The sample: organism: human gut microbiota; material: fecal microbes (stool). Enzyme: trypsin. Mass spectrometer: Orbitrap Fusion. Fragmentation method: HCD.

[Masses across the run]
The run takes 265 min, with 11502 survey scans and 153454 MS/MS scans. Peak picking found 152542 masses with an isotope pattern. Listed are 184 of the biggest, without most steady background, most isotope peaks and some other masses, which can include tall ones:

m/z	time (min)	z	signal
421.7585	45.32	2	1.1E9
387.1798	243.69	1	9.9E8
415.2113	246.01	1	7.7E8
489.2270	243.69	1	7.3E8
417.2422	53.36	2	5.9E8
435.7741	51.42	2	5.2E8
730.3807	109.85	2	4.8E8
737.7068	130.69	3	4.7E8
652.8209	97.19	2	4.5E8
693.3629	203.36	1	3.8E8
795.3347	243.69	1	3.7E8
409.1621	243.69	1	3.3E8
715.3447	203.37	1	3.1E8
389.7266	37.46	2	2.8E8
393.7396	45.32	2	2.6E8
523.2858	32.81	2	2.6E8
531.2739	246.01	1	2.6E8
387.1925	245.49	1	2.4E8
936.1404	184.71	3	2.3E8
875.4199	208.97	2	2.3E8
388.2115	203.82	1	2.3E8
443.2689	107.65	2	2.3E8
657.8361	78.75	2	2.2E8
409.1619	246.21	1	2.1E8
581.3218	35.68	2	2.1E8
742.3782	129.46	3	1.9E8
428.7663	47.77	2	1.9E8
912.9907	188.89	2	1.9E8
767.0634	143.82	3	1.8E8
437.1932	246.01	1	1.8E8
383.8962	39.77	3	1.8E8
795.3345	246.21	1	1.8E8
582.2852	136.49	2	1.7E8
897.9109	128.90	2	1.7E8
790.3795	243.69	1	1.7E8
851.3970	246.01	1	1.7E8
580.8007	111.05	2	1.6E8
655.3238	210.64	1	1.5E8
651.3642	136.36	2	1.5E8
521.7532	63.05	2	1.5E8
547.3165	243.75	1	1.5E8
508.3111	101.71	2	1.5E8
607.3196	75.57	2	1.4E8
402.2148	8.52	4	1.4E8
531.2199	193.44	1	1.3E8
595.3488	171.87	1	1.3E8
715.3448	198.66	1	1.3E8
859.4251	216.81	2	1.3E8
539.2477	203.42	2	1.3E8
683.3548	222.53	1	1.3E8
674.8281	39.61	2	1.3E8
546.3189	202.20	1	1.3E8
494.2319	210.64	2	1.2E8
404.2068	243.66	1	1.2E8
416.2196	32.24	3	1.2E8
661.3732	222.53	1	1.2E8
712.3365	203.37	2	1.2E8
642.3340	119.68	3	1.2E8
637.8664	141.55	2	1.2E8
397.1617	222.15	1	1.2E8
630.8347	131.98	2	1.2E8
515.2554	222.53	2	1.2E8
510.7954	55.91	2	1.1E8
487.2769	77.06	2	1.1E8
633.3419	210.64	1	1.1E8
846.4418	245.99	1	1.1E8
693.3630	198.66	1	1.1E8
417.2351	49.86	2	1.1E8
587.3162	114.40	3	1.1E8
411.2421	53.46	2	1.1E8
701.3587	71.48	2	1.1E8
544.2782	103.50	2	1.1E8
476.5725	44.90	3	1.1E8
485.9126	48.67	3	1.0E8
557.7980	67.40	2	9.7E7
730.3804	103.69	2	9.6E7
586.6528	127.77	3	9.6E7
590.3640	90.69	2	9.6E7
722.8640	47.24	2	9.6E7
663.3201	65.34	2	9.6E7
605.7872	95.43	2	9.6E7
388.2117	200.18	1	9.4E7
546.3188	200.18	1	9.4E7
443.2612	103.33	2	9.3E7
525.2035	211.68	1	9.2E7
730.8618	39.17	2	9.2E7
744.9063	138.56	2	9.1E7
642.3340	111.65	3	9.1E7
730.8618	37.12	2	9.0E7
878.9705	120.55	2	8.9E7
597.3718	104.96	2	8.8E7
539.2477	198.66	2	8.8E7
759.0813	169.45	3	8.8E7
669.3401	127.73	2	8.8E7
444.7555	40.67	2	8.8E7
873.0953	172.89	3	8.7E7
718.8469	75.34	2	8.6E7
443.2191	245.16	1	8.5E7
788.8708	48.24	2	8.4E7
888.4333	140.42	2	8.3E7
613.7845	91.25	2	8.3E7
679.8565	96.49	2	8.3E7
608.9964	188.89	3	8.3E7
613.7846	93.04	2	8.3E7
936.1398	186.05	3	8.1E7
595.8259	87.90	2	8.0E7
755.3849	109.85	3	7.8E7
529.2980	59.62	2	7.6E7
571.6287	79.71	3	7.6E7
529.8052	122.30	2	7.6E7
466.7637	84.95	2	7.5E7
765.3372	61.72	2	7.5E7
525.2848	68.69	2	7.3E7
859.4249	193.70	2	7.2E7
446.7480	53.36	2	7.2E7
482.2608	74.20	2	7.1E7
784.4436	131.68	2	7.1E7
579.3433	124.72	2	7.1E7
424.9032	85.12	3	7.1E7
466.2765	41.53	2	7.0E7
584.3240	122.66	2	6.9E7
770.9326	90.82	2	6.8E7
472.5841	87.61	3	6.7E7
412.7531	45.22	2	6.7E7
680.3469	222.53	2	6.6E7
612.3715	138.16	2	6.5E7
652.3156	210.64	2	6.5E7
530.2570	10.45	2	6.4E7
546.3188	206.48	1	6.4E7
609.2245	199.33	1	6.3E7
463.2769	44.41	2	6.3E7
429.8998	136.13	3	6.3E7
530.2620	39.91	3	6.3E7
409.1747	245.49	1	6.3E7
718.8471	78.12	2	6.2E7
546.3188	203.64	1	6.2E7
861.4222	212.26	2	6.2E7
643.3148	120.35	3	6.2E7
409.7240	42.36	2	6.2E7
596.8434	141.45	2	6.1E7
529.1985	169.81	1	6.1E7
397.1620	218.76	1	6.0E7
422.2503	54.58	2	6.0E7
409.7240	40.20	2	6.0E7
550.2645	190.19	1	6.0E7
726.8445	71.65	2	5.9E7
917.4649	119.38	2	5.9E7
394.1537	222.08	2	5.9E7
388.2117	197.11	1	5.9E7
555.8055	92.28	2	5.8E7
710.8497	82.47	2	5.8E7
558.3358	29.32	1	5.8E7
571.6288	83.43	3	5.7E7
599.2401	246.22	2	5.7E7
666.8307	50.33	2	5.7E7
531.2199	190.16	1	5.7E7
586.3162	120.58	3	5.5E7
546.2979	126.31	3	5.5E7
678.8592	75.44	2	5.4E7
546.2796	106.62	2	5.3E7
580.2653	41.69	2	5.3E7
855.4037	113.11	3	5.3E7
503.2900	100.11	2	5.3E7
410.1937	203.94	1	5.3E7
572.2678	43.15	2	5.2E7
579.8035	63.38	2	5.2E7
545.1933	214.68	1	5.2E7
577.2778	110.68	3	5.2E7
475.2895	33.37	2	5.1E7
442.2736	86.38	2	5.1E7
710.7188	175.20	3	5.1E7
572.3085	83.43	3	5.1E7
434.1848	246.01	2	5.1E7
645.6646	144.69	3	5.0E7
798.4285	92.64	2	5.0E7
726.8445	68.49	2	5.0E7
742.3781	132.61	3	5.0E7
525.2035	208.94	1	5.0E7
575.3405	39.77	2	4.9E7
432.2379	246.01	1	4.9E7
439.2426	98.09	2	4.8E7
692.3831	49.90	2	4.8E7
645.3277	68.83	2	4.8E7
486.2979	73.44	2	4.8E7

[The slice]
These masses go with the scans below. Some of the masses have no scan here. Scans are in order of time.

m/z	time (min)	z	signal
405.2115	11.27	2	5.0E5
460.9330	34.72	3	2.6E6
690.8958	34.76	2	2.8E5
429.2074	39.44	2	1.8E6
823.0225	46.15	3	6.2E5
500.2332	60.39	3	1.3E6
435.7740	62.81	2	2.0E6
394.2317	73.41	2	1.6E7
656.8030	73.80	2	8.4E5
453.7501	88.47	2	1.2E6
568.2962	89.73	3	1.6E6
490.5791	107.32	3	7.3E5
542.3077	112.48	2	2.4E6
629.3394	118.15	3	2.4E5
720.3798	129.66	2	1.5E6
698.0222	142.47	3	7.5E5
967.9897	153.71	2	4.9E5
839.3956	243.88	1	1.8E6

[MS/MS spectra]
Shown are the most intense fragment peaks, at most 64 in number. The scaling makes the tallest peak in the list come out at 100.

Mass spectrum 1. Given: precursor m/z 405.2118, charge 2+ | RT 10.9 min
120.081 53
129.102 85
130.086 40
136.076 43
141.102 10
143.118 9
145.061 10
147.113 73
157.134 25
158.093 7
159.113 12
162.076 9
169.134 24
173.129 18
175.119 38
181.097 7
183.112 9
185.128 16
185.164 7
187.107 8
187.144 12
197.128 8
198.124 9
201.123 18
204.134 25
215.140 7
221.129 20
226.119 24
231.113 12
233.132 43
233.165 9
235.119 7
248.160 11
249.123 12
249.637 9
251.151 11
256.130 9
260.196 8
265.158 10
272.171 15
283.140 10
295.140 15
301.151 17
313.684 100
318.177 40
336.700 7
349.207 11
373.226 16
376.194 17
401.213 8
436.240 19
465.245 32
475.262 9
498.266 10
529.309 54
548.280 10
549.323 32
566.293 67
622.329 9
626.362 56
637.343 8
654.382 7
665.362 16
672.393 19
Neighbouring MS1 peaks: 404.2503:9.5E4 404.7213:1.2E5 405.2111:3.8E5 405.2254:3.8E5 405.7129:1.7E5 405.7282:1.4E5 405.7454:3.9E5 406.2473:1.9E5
Assignment: GSVTFNGK
Assignment confidence: 95%
Peaks accounted for: 129.102 [y1-18], 147.113 [y1], 566.293 [y5], 120.081 [Imm-F], 130.086 [y1-17], 318.177 [y3], 465.245 [y4], 204.134 [y2], 226.119 [b3-18], 301.151 [y3-17], 665.362 [y6], 548.280 [y5-18], 145.061 [b2], 187.107 [y2-17]

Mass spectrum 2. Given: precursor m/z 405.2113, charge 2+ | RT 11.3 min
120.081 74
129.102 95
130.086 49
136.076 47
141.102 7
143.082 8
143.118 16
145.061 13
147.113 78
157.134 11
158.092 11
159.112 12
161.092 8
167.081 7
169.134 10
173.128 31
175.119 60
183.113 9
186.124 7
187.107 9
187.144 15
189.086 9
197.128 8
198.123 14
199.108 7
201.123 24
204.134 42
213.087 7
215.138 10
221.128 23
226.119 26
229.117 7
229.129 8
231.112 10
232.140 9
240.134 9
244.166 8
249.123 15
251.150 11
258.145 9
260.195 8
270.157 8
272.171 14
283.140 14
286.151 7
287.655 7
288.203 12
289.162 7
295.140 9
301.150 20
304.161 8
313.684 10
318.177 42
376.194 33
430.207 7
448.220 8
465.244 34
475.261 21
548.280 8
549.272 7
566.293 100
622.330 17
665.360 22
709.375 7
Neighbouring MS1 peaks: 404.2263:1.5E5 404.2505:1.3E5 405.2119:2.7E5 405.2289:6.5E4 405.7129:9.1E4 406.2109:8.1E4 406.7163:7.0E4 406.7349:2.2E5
The same precursor as scan 1 and at about the same time. Shared peaks include scan 1's b2, y1, y2, y3, y4, y5 and y6.
Assignment: GSVTFNGK
Assignment confidence: 98%
Peaks accounted for: 566.293 [y5], 129.102 [y1-18], 147.113 [y1], 120.081 [Imm-F], 130.086 [y1-17], 318.177 [y3], 204.134 [y2], 465.244 [y4], 173.128 [internal VT-28], 226.119 [b3-18], 201.123 [internal VT], 221.128 [internal TF-28], 665.360 [y6], 301.150 [y3-17], 249.123 [internal TF], 145.061 [b2], 231.112 [internal TF-18], 187.107 [y2-17], 183.113 [internal VT-18], 548.280 [y5-18], 448.220 [y4-17], 549.272 [y5-17], 186.124 [y2-18]

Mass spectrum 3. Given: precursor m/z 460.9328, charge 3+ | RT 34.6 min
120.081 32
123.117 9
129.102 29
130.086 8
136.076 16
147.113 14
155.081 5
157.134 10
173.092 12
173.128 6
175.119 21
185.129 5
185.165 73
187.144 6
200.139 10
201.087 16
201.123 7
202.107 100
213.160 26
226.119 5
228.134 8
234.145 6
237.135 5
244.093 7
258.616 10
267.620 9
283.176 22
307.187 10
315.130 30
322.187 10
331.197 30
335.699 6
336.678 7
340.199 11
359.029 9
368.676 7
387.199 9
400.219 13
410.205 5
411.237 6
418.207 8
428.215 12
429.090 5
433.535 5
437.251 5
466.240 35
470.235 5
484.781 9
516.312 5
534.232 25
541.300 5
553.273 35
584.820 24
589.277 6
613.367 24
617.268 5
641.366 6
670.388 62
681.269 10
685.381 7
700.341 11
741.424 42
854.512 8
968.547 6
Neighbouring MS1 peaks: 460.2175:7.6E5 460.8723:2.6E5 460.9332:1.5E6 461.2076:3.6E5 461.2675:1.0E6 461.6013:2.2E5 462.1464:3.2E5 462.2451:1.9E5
Assignment: VLAENLAGPGKPSK
Assignment confidence: 99%
Peaks accounted for: 185.165 [a2], 670.388 [y7], 741.424 [y8], 331.197 [y3], 315.130 [internal AEN], 129.102 [y1-18], 213.160 [b2], 584.820 [y12^2], 613.367 [y6], 283.176 [internal PGK], 147.113 [y1], 428.215 [internal LAEN], 340.199 [internal GPGK], 307.187 [y6^2], 484.781 [y10^2], 130.086 [y1-17], 854.512 [y9], 641.366 [y13^2], 335.699 [y7^2], 968.547 [y10], 234.145 [y2], 226.119 [internal AGP], 516.312 [y5]

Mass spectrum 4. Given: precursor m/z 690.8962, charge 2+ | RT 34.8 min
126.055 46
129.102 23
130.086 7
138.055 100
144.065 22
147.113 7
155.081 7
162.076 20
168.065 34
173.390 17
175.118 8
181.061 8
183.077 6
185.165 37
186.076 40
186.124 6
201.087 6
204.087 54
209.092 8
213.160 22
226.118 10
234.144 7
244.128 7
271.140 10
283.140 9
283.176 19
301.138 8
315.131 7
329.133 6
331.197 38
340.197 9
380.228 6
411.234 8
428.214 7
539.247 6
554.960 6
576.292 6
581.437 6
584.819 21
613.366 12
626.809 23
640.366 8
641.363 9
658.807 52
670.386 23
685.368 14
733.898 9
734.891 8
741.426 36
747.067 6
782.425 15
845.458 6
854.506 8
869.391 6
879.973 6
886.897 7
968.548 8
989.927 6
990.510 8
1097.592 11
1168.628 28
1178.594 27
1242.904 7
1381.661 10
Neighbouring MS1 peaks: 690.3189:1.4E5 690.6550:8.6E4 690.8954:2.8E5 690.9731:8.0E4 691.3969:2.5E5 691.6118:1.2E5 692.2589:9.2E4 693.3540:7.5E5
The same neutral mass as scan 3, at another charge and at about the same time. The peaks in common include scan 3's y3, y6, y7, y8, y9, y10, y12^2 and y13^2.
Assignment: VLAENLAGPGKPSK
Assignment confidence: 99%
Peaks accounted for: 331.197 [y3], 185.165 [a2], 741.426 [y8], 1168.628 [y12], 670.386 [y7], 129.102 [y1-18], 213.160 [b2], 584.819 [y12^2], 283.176 [internal PGK], 613.366 [y6], 1097.592 [y11], 226.118 [internal AGP], 283.140 [internal AGPG], 340.197 [internal GPGK], 641.363 [y13^2], 640.366 [b6], 968.548 [y10], 854.506 [y9], 147.113 [y1], 234.144 [y2], 428.214 [internal LAEN], 315.131 [internal AEN], 130.086 [y1-17], 380.228 [internal PGKP]

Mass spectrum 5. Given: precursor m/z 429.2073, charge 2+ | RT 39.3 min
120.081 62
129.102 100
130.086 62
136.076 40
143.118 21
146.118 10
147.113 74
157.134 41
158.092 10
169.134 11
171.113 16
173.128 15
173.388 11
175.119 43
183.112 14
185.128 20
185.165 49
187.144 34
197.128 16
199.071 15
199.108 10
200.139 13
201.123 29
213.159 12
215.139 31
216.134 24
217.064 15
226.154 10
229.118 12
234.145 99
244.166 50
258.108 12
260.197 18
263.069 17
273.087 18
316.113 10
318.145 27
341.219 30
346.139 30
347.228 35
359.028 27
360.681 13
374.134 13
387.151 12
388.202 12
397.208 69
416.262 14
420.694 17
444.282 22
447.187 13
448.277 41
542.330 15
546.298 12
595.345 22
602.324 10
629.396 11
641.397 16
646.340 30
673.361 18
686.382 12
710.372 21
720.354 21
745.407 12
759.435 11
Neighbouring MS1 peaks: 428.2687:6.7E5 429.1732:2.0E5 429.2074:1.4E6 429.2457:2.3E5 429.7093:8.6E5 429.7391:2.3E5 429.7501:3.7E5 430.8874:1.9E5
Assignment: M[+15.9949]DFTLSK
Assignment confidence: 99%
Peaks accounted for: 129.102 [y1-18], 234.145 [y2], 147.113 [y1], 397.208 [precursor-64^2], 120.081 [Imm-F], 130.086 [y1-17], 448.277 [y4], 347.228 [y3], 346.139 [b3-64], 216.134 [y2-18], 595.345 [y5], 710.372 [y6], 420.694 [precursor-17^2], 263.069 [b2], 199.071 [b2-64], 447.187 [b4-64]

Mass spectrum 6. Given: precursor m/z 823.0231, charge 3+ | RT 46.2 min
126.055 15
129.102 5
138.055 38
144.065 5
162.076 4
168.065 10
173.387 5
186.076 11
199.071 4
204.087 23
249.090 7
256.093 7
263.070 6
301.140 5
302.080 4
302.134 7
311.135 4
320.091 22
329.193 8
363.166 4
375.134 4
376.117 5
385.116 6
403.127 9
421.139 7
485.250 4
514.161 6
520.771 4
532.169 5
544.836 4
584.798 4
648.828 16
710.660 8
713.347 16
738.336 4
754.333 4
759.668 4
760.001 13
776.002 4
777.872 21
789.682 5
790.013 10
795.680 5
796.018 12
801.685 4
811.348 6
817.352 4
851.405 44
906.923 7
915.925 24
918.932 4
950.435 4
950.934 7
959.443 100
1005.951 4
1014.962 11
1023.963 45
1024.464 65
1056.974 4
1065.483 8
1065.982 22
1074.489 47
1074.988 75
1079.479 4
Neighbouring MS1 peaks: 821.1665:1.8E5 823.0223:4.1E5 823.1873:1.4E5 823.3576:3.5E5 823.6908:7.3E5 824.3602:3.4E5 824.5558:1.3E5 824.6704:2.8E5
Assignment: GDM[+15.9949]TESEFEEQQAQQNNRPGR
Assignment confidence: 99%
Peaks accounted for: 959.443 [y16^2], 1074.988 [y18^2 iso1], 1024.464 [y17^2 iso1], 1074.489 [y18^2], 1023.963 [y17^2], 851.405 [y14^2], 915.925 [y15^2], 320.091 [b3], 1065.982 [y18-17^2], 777.872 [y13^2], 648.828 [y11^2], 713.347 [y12^2], 1014.962 [y17-18^2], 403.127 [b4-18], 1065.483 [y18-18^2], 329.193 [y3], 906.923 [y15-18^2], 421.139 [b4], 950.934 [y16-17^2], 256.093 [b3-64], 249.090 [internal M[+15.9949]T], 263.070 [internal DM[+15.9949]], 532.169 [b5-18], 485.250 [y8^2], 584.798 [y10^2], 817.352 [precursor-17^3], 520.771 [y9^2], 801.685 [precursor-64^3], 302.080 [b3-18], 950.435 [y16-18^2]

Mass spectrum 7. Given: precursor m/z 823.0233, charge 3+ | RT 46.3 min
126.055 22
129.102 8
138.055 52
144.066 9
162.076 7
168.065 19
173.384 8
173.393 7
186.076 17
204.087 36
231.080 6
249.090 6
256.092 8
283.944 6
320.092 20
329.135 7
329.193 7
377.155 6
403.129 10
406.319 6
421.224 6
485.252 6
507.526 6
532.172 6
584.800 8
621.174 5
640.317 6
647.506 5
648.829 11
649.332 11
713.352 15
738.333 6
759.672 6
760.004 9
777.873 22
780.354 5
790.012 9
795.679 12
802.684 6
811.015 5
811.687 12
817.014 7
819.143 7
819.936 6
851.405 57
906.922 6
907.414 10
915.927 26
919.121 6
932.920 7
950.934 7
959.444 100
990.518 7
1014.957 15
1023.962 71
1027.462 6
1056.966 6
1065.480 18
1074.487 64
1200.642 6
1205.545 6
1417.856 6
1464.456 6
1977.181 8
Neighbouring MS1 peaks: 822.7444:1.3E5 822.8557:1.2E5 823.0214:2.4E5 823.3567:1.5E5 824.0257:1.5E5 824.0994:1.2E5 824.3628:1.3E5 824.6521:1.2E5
The same precursor as scan 6 and at about the same time. Recurring here: scan 6's y11^2, y12^2, y13^2, y14^2, y15^2, y16^2, y17^2 and y18^2.
Assignment: GDM[+15.9949]TESEFEEQQAQQNNRPGR
Assignment confidence: 99%
Peaks accounted for: 959.444 [y16^2], 1023.962 [y17^2], 1074.487 [y18^2], 851.405 [y14^2], 915.927 [y15^2], 777.873 [y13^2], 320.092 [b3], 1065.480 [y18-18^2], 713.352 [y12^2], 1014.957 [y17-18^2], 649.332 [y11^2 iso1], 648.829 [y11^2], 403.129 [b4-18], 907.414 [y15-17^2], 256.092 [b3-64], 584.800 [y10^2], 817.014 [precursor-18^3], 950.934 [y16-17^2], 329.193 [y3], 485.252 [y8^2], 532.172 [b5-18], 906.922 [y15-18^2], 249.090 [internal M[+15.9949]T], 640.317 [y11-17^2], 421.224 [y7^2], 231.080 [internal M[+15.9949]T-18]

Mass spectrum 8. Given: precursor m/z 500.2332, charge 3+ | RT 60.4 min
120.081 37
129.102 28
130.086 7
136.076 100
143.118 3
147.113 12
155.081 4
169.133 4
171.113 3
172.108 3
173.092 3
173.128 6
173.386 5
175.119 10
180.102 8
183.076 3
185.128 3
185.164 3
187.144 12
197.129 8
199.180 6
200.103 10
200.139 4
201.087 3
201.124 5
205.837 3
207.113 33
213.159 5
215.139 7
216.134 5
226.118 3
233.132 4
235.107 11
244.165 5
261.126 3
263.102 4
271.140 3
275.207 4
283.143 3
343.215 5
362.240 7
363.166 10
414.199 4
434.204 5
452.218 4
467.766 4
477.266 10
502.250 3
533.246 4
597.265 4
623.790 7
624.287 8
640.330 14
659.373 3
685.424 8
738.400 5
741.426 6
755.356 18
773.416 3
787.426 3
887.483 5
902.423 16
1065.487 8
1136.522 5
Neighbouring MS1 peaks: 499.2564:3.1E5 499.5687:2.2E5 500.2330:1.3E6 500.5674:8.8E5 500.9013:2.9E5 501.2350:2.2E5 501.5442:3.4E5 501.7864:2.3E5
Assignment: YAQAYFDYDSKK
Assignment confidence: 99%
Peaks accounted for: 136.076 [Imm-Y], 120.081 [Imm-F], 207.113 [a2], 129.102 [y1-18], 755.356 [y6], 902.423 [y7], 640.330 [y5], 147.113 [y1], 235.107 [b2], 200.103 [internal AQ], 477.266 [y4], 363.166 [b3], 1065.487 [y8], 624.287 [y10-17^2], 623.790 [y10-18^2], 130.086 [y1-17], 362.240 [y3], 1136.522 [y9], 434.204 [b4], 216.134 [internal SK], 533.246 [y8^2], 263.102 [internal FD], 275.207 [y2], 597.265 [b5], 172.108 [internal AQ-28], 271.140 [internal AQA]

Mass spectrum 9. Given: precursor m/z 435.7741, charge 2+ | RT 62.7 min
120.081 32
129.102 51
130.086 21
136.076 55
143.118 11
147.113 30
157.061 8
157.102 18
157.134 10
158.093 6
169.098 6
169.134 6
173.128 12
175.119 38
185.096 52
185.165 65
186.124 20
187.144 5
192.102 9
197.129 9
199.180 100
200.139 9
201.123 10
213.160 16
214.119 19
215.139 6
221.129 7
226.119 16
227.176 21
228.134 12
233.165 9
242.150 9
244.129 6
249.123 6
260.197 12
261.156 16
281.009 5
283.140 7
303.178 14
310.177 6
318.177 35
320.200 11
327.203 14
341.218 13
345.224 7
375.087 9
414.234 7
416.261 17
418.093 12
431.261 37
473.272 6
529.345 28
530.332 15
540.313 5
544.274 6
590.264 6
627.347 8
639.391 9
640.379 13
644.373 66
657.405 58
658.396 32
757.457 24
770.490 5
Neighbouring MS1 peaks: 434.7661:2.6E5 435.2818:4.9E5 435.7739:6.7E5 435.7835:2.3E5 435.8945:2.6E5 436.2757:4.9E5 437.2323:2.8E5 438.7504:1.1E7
Assignment: LLNVLGNK
Assignment confidence: 98%
Peaks accounted for: 199.180 [a2], 644.373 [y6], 129.102 [y1-18], 431.261 [y4], 318.177 [y3], 147.113 [y1], 757.457 [y7], 227.176 [b2], 130.086 [y1-17], 261.156 [y2], 530.332 [y5], 327.203 [internal LNV], 341.218 [b3], 627.347 [y6-17], 414.234 [y4-17], 244.129 [y2-17]

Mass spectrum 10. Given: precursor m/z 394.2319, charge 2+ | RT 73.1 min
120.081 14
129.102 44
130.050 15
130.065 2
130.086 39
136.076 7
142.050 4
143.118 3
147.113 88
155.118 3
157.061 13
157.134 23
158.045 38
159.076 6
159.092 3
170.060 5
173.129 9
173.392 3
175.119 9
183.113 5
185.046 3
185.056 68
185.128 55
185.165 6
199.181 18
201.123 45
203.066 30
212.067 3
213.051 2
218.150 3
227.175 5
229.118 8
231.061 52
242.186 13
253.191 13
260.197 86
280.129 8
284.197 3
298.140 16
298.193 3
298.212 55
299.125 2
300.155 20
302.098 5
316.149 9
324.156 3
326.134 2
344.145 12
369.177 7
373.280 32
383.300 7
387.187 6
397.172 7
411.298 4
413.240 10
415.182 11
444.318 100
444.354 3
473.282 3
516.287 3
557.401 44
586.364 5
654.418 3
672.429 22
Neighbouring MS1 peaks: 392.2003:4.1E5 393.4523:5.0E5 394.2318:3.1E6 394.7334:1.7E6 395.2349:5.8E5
Assignment: DDLALLK
Assignment confidence: 45%
Close rivals: DDIALLK, 45%
Peaks accounted for, assuming the first: 444.318 [y4], 147.113 [y1], 260.197 [y2], 298.212 [internal LAL], 185.128 [internal LA], 231.061 [b2], 201.123 [internal DL-28], 557.401 [y5], 129.102 [y1-18], 130.086 [y1-17], 373.280 [y3], 203.066 [a2], 157.134 [internal LA-28], 672.429 [y6], 300.155 [internal DLA], 199.181 [internal LL-28], 242.186 [y2-18], 344.145 [b3], 415.182 [b4], 413.240 [internal DLAL], 316.149 [a3], 229.118 [internal DL], 397.172 [b4-18], 387.187 [a4], 227.175 [internal LL], 411.298 [internal LALL], 654.418 [y6-18], 213.051 [b2-18], 326.134 [b3-18]

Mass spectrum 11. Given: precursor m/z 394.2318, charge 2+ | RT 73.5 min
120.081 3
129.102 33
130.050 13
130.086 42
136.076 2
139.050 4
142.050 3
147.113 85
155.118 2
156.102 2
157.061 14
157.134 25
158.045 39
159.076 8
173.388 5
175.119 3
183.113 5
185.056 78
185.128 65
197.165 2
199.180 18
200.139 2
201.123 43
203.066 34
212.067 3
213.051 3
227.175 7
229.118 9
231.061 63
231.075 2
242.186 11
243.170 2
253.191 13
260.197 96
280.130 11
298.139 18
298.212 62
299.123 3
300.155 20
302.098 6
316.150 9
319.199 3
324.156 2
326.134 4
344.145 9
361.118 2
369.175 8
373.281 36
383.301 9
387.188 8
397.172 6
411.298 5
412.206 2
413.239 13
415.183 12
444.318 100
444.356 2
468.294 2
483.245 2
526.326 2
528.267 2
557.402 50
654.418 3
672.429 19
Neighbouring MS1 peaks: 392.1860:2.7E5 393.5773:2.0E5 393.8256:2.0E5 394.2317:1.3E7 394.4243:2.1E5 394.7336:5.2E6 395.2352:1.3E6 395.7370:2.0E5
Assignment: DDLALLK
Assignment confidence: 45%
Close rivals: DDIALLK, 45%
Peaks accounted for, assuming the first: 444.318 [y4], 260.197 [y2], 147.113 [y1], 185.128 [internal LA], 231.061 [b2], 298.212 [internal LAL], 557.402 [y5], 201.123 [internal DL-28], 130.086 [y1-17], 373.281 [y3], 203.066 [a2], 129.102 [y1-18], 157.134 [internal LA-28], 300.155 [internal DLA], 672.429 [y6], 199.180 [internal LL-28], 413.239 [internal DLAL], 415.183 [b4], 242.186 [y2-18], 344.145 [b3], 229.118 [internal DL], 316.150 [a3], 387.188 [a4], 227.175 [internal LL], 397.172 [b4-18], 411.298 [internal LALL], 326.134 [b3-18], 654.418 [y6-18], 213.051 [b2-18], 528.267 [b5], 243.170 [y2-17]

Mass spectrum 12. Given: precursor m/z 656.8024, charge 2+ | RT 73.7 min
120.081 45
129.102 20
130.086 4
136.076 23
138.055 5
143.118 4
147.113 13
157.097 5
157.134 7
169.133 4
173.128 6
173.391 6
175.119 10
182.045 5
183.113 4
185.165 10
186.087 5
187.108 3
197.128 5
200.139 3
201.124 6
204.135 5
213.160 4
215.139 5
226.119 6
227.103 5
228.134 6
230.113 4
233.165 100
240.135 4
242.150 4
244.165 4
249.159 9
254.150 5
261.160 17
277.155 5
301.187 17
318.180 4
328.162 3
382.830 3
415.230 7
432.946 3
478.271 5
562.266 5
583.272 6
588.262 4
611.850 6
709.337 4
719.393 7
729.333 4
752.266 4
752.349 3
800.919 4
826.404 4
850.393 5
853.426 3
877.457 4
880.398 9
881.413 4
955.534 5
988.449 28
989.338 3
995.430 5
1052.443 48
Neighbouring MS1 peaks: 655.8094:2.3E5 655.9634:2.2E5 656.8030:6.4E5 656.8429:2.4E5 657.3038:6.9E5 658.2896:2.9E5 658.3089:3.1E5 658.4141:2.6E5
Assignment: FIGDGNFM[+15.9949]NPGK
Assignment confidence: 99%
Peaks accounted for: 233.165 [a2], 1052.443 [y10], 120.081 [Imm-F], 988.449 [y10-64], 129.102 [y1-18], 261.160 [b2], 301.187 [y3], 147.113 [y1], 880.398 [y8], 415.230 [y4], 583.272 [y11^2], 562.266 [y5], 995.430 [y9], 204.135 [y2], 709.337 [y6], 318.180 [b3], 130.086 [y1-17], 187.108 [y2-17]

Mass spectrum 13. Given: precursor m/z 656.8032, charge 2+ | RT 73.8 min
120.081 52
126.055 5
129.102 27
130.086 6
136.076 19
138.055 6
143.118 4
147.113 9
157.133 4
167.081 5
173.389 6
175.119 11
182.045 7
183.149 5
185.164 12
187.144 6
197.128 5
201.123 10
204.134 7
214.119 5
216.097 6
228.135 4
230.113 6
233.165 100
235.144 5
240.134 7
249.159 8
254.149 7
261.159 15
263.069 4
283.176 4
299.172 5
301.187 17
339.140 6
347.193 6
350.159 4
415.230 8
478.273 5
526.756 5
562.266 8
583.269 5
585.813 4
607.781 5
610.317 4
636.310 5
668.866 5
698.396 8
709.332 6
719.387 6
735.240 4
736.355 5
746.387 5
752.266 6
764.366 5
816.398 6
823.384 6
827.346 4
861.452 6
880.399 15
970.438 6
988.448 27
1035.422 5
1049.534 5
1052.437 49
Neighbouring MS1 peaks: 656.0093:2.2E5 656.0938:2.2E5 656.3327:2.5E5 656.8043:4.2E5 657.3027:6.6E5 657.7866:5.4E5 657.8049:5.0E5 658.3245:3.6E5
Same precursor as scan 12 and at about the same time. Shared peaks include scan 12's y2, y3, y4, y5, y6, y8, y10 and y11^2.
Assignment: FIGDGNFM[+15.9949]NPGK
Assignment confidence: 99%
Peaks accounted for: 233.165 [a2], 120.081 [Imm-F], 1052.437 [y10], 988.448 [y10-64], 129.102 [y1-18], 301.187 [y3], 880.399 [y8], 261.159 [b2], 147.113 [y1], 415.230 [y4], 562.266 [y5], 204.134 [y2], 816.398 [y8-64], 709.332 [y6], 130.086 [y1-17], 823.384 [y7], 583.269 [y11^2], 1035.422 [y10-17], 283.176 [y3-18]

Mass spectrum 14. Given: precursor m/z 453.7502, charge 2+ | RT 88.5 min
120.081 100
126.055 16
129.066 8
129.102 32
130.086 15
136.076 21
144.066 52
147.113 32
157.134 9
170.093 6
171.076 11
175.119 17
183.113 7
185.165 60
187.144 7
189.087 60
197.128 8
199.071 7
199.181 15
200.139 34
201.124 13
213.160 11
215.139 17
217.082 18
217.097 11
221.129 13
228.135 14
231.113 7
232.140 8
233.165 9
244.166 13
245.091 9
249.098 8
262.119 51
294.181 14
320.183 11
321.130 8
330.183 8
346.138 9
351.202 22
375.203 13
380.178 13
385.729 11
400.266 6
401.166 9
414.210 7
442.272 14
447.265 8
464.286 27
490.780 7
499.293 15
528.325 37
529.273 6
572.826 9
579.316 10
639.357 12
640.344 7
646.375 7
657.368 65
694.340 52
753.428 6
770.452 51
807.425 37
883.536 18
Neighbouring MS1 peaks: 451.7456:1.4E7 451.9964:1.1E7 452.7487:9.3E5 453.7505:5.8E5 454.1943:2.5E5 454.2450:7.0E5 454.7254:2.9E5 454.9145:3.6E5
Assignment: VLDDLGFK
Assignment confidence: 99%
Peaks accounted for: 120.081 [Imm-F], 185.165 [a2], 694.340 [y6], 807.425 [y7], 147.113 [y1], 129.102 [y1-18], 464.286 [y4], 351.202 [y3], 130.086 [y1-17], 294.181 [y2], 213.160 [b2], 579.316 [y5], 401.166 [internal DDLG], 447.265 [y4-17]

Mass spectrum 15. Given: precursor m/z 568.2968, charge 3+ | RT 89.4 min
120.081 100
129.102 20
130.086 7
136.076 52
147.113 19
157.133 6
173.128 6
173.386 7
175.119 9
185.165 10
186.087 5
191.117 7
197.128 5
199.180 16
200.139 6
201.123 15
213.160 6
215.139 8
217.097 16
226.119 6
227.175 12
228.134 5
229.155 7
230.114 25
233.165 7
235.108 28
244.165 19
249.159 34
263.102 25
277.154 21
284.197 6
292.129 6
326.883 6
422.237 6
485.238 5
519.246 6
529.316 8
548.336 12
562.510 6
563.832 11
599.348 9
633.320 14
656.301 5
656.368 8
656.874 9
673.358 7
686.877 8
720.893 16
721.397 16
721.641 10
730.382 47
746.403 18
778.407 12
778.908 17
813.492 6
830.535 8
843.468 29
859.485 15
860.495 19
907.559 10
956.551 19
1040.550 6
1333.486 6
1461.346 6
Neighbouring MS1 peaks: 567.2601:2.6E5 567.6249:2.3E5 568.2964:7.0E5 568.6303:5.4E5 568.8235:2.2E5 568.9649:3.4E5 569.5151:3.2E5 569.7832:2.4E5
Assignment: FDENAAVILGSGREPK
Assignment confidence: 99%
Peaks accounted for: 120.081 [Imm-F], 730.382 [y7], 843.468 [y8], 235.108 [a2], 263.102 [b2], 129.102 [y1-18], 147.113 [y1], 956.551 [y9], 244.165 [y2], 778.908 [y15^2 iso1], 199.180 [internal IL-28], 721.397 [y14^2 iso1], 720.893 [y14^2], 227.175 [internal IL], 778.407 [y15^2], 563.832 [y11^2], 185.165 [internal VI-28], 599.348 [y12^2], 656.874 [y13^2 iso1], 656.368 [y13^2], 673.358 [y6], 130.086 [y1-17], 213.160 [internal VI], 422.237 [y8^2], 284.197 [internal AVI], 186.087 [internal NA]

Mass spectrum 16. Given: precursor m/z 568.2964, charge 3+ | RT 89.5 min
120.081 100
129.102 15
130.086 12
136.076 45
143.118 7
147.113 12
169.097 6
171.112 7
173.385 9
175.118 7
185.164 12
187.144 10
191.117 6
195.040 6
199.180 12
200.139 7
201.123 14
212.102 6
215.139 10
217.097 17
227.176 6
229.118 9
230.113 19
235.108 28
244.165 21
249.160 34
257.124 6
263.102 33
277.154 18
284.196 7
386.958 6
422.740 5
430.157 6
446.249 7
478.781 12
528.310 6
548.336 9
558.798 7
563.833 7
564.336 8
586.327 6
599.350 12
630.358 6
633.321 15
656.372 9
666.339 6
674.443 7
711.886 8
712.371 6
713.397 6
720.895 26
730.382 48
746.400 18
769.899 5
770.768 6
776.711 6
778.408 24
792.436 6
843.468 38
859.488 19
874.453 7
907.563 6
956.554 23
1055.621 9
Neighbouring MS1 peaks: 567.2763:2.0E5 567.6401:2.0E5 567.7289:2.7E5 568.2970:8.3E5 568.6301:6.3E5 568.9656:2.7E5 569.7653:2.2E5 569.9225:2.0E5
The same precursor as scan 15 and at about the same time. Recurring here: scan 15's y7, y8, y9, y11^2, y12^2, y13^2, y14^2 and y15^2.
Assignment: FDENAAVILGSGREPK
Assignment confidence: 99%
Peaks accounted for: 120.081 [Imm-F], 730.382 [y7], 843.468 [y8], 263.102 [b2], 235.108 [a2], 720.895 [y14^2], 778.408 [y15^2], 956.554 [y9], 244.165 [y2], 129.102 [y1-18], 478.781 [y9^2], 199.180 [internal IL-28], 147.113 [y1], 599.350 [y12^2], 130.086 [y1-17], 656.372 [y13^2], 1055.621 [y10], 711.886 [y14-18^2], 564.336 [y11^2 iso1], 563.833 [y11^2], 284.196 [internal AVI], 143.118 [internal AV-28], 171.112 [internal AV], 712.371 [y7-18], 227.176 [internal IL], 528.310 [y10^2], 586.327 [y5], 257.124 [internal NAA], 430.157 [internal DENA], 769.899 [y15-17^2]

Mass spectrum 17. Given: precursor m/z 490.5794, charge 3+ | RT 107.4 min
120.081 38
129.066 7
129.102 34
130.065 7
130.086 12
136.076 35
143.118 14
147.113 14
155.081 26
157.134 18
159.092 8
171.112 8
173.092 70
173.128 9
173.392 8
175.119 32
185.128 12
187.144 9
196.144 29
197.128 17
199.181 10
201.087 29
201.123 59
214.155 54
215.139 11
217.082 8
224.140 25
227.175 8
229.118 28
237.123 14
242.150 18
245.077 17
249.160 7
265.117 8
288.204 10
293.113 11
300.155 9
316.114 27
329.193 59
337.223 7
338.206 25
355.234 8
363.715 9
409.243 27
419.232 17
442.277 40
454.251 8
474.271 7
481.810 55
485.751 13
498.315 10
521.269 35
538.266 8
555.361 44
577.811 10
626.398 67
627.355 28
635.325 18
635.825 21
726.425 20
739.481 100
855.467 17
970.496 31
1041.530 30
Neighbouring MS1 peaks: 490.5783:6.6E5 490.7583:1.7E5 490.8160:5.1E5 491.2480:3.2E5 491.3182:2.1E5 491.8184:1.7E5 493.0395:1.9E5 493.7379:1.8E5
Assignment: no confident match

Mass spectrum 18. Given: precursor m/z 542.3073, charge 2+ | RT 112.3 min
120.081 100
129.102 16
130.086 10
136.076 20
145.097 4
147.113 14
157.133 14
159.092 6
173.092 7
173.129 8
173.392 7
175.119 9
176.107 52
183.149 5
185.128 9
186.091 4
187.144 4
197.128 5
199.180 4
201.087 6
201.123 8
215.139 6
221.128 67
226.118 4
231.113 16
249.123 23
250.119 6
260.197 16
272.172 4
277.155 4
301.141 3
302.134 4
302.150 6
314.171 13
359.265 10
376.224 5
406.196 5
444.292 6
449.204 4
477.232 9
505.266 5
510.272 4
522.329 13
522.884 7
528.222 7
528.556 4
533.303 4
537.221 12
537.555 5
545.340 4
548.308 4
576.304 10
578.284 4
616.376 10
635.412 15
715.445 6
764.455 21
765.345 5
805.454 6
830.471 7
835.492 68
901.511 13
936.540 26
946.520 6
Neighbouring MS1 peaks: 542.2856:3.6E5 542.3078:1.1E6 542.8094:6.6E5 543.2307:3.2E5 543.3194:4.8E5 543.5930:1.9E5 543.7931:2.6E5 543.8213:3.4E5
Assignment: unidentified

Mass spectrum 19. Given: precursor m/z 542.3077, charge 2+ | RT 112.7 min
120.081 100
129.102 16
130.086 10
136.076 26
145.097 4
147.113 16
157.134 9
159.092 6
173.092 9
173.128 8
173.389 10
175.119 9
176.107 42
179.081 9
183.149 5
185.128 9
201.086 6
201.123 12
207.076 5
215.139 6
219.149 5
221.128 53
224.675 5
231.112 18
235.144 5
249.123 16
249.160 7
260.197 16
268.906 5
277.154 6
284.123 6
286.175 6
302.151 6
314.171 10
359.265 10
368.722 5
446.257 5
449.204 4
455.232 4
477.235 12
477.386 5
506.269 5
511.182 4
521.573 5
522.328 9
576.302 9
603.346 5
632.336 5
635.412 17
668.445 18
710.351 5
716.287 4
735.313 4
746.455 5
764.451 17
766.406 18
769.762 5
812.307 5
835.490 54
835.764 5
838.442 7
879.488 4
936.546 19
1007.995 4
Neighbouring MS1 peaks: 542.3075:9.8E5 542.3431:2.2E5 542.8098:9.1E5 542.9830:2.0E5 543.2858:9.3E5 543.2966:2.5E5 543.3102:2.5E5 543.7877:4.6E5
Assignment: no peptide assigned

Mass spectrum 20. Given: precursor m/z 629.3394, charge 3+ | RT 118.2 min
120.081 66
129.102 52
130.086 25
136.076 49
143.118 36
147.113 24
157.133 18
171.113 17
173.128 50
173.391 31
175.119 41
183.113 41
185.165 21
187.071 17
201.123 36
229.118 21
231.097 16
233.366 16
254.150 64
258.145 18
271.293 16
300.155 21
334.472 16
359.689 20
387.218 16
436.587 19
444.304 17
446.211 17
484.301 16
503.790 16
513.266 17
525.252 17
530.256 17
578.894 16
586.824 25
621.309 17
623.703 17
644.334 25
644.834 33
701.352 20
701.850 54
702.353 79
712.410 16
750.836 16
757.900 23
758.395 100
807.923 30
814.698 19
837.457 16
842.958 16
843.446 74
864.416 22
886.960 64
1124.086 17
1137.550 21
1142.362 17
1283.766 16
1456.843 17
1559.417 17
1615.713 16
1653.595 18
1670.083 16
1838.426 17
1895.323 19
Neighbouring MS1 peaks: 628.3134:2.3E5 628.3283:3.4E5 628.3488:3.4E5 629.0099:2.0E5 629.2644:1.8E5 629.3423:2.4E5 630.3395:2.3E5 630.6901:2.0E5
Assignment: ISAVIN[+0.9840]DTQVVEGDLRR
Assignment confidence: 95%
Peaks accounted for: 758.395 [y13^2], 702.353 [y12^2 iso1], 843.446 [y15^2], 886.960 [y16^2], 254.150 [b3-18], 701.850 [y12^2], 173.128 [a2], 183.113 [b2-18], 175.119 [y1], 201.123 [b2], 644.834 [y11^2 iso1], 807.923 [y14^2], 644.334 [y11^2], 586.824 [y10^2], 258.145 [internal SAV], 444.304 [y3]

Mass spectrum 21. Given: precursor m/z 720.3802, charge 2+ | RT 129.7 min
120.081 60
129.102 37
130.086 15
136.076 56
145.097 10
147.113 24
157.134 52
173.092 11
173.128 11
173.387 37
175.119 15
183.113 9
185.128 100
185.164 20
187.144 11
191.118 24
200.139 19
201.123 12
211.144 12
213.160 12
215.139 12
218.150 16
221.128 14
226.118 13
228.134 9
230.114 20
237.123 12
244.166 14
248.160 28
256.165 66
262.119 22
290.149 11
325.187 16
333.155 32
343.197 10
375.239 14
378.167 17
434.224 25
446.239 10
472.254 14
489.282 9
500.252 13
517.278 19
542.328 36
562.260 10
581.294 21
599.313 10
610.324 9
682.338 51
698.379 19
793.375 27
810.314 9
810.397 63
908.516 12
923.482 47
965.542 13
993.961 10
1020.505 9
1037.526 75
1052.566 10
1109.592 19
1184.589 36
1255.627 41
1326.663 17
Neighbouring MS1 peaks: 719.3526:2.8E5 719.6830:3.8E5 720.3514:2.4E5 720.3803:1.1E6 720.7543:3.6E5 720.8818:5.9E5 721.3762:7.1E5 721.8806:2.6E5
Assignment: IAAFNIQTFGETK
Assignment confidence: 99%
Peaks accounted for: 185.128 [b2], 1037.526 [y9], 256.165 [b3], 810.397 [y7], 120.081 [Imm-F], 157.134 [a2], 682.338 [y6], 923.482 [y8], 1255.627 [y11], 129.102 [y1-18], 1184.589 [y10], 333.155 [y6-17^2], 248.160 [y2], 793.375 [y7-17], 434.224 [y4], 147.113 [y1], 262.119 [internal FN], 581.294 [y5], 230.114 [internal QT], 200.139 [internal NI-28], 517.278 [b5], 1326.663 [y12], 325.187 [internal IQT-18], 130.086 [y1-17], 500.252 [b5-17], 290.149 [internal AAF], 446.239 [internal AFNI], 343.197 [internal IQT], 489.282 [a5], 1020.505 [y9-17], 228.134 [internal NI]

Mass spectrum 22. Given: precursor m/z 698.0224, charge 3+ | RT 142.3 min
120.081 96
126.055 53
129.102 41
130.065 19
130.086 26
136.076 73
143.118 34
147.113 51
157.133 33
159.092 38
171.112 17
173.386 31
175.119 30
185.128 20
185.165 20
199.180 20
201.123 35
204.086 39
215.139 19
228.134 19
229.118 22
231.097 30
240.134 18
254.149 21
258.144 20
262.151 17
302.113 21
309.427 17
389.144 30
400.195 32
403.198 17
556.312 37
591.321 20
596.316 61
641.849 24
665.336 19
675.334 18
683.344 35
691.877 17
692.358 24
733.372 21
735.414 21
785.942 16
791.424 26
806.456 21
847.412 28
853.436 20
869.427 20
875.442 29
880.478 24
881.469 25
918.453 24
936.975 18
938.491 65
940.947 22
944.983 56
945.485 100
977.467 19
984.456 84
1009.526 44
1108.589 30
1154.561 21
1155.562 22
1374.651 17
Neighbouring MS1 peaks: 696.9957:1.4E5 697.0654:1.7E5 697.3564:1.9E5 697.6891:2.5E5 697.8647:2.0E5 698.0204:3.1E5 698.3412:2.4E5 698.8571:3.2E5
Assignment: RQDPVSWDVAFVN[+203.0794]ISR
Assignment confidence: 85%
Peaks accounted for: 120.081 [Imm-F], 984.456 [b8], 938.491 [y6], 596.316 [b5], 1009.526 [y7], 159.092 [Imm-W], 683.344 [b6], 400.195 [b3], 389.144 [internal SWD], 175.119 [y1], 1108.589 [y8], 791.424 [y5], 692.358 [y4], 1155.562 [b10 iso1], 1154.561 [b10], 869.427 [b7], 665.336 [b6-18], 675.334 [y4-17], 262.151 [y2]

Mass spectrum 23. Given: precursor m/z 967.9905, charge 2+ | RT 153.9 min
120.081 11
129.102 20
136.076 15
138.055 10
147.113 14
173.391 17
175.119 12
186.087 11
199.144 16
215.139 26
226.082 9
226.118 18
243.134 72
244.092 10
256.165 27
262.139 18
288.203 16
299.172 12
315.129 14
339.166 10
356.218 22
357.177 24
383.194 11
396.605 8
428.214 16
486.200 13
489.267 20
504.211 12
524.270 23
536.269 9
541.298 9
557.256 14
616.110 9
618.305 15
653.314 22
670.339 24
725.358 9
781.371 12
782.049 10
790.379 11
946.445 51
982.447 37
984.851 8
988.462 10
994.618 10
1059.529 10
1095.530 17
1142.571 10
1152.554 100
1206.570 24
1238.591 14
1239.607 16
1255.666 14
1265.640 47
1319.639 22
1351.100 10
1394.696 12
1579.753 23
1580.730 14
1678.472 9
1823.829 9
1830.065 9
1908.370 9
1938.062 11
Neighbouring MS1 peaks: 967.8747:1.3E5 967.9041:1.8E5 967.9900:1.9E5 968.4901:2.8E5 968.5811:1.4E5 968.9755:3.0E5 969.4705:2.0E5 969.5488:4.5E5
Assignment: LEIANEIGLSNYENIDK
Assignment confidence: 99%
Peaks accounted for: 1152.554 [y10], 243.134 [b2], 1265.640 [y11], 982.447 [y8], 215.139 [a2], 357.177 [internal NEI], 670.339 [b6], 524.270 [b5-17], 1579.753 [y14], 653.314 [b6-17], 356.218 [b3], 129.102 [y1-18], 489.267 [y4], 262.139 [y2], 1095.530 [y9], 428.214 [internal EIAN], 136.076 [Imm-Y], 618.305 [y5], 315.129 [internal ANE], 147.113 [y1], 781.371 [y6], 299.172 [internal IAN], 790.379 [y14^2], 186.087 [internal AN], 244.092 [internal NE], 339.166 [internal NEI-18], 541.298 [b5], 226.082 [internal NE-18]

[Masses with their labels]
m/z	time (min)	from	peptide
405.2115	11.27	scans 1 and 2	GSVTFNGK
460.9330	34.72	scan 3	VLAENLAGPGKPSK
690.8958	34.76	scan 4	VLAENLAGPGKPSK
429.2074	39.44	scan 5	M[+15.9949]DFTLSK
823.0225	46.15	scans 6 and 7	GDM[+15.9949]TESEFEEQQAQQNNRPGR
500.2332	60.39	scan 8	YAQAYFDYDSKK
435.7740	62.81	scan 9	LLNVLGNK
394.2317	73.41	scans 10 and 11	DDLALLK (I or L uncertain)
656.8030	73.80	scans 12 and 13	FIGDGNFM[+15.9949]NPGK
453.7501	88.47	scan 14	VLDDLGFK
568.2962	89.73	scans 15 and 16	FDENAAVILGSGREPK
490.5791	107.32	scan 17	unlabelled
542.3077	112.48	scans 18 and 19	unlabelled
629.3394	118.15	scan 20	ISAVIN[+0.9840]DTQVVEGDLRR
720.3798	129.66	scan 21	IAAFNIQTFGETK
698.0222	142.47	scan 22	RQDPVSWDVAFVN[+203.0794]ISR
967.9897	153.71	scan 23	LEIANEIGLSNYENIDK
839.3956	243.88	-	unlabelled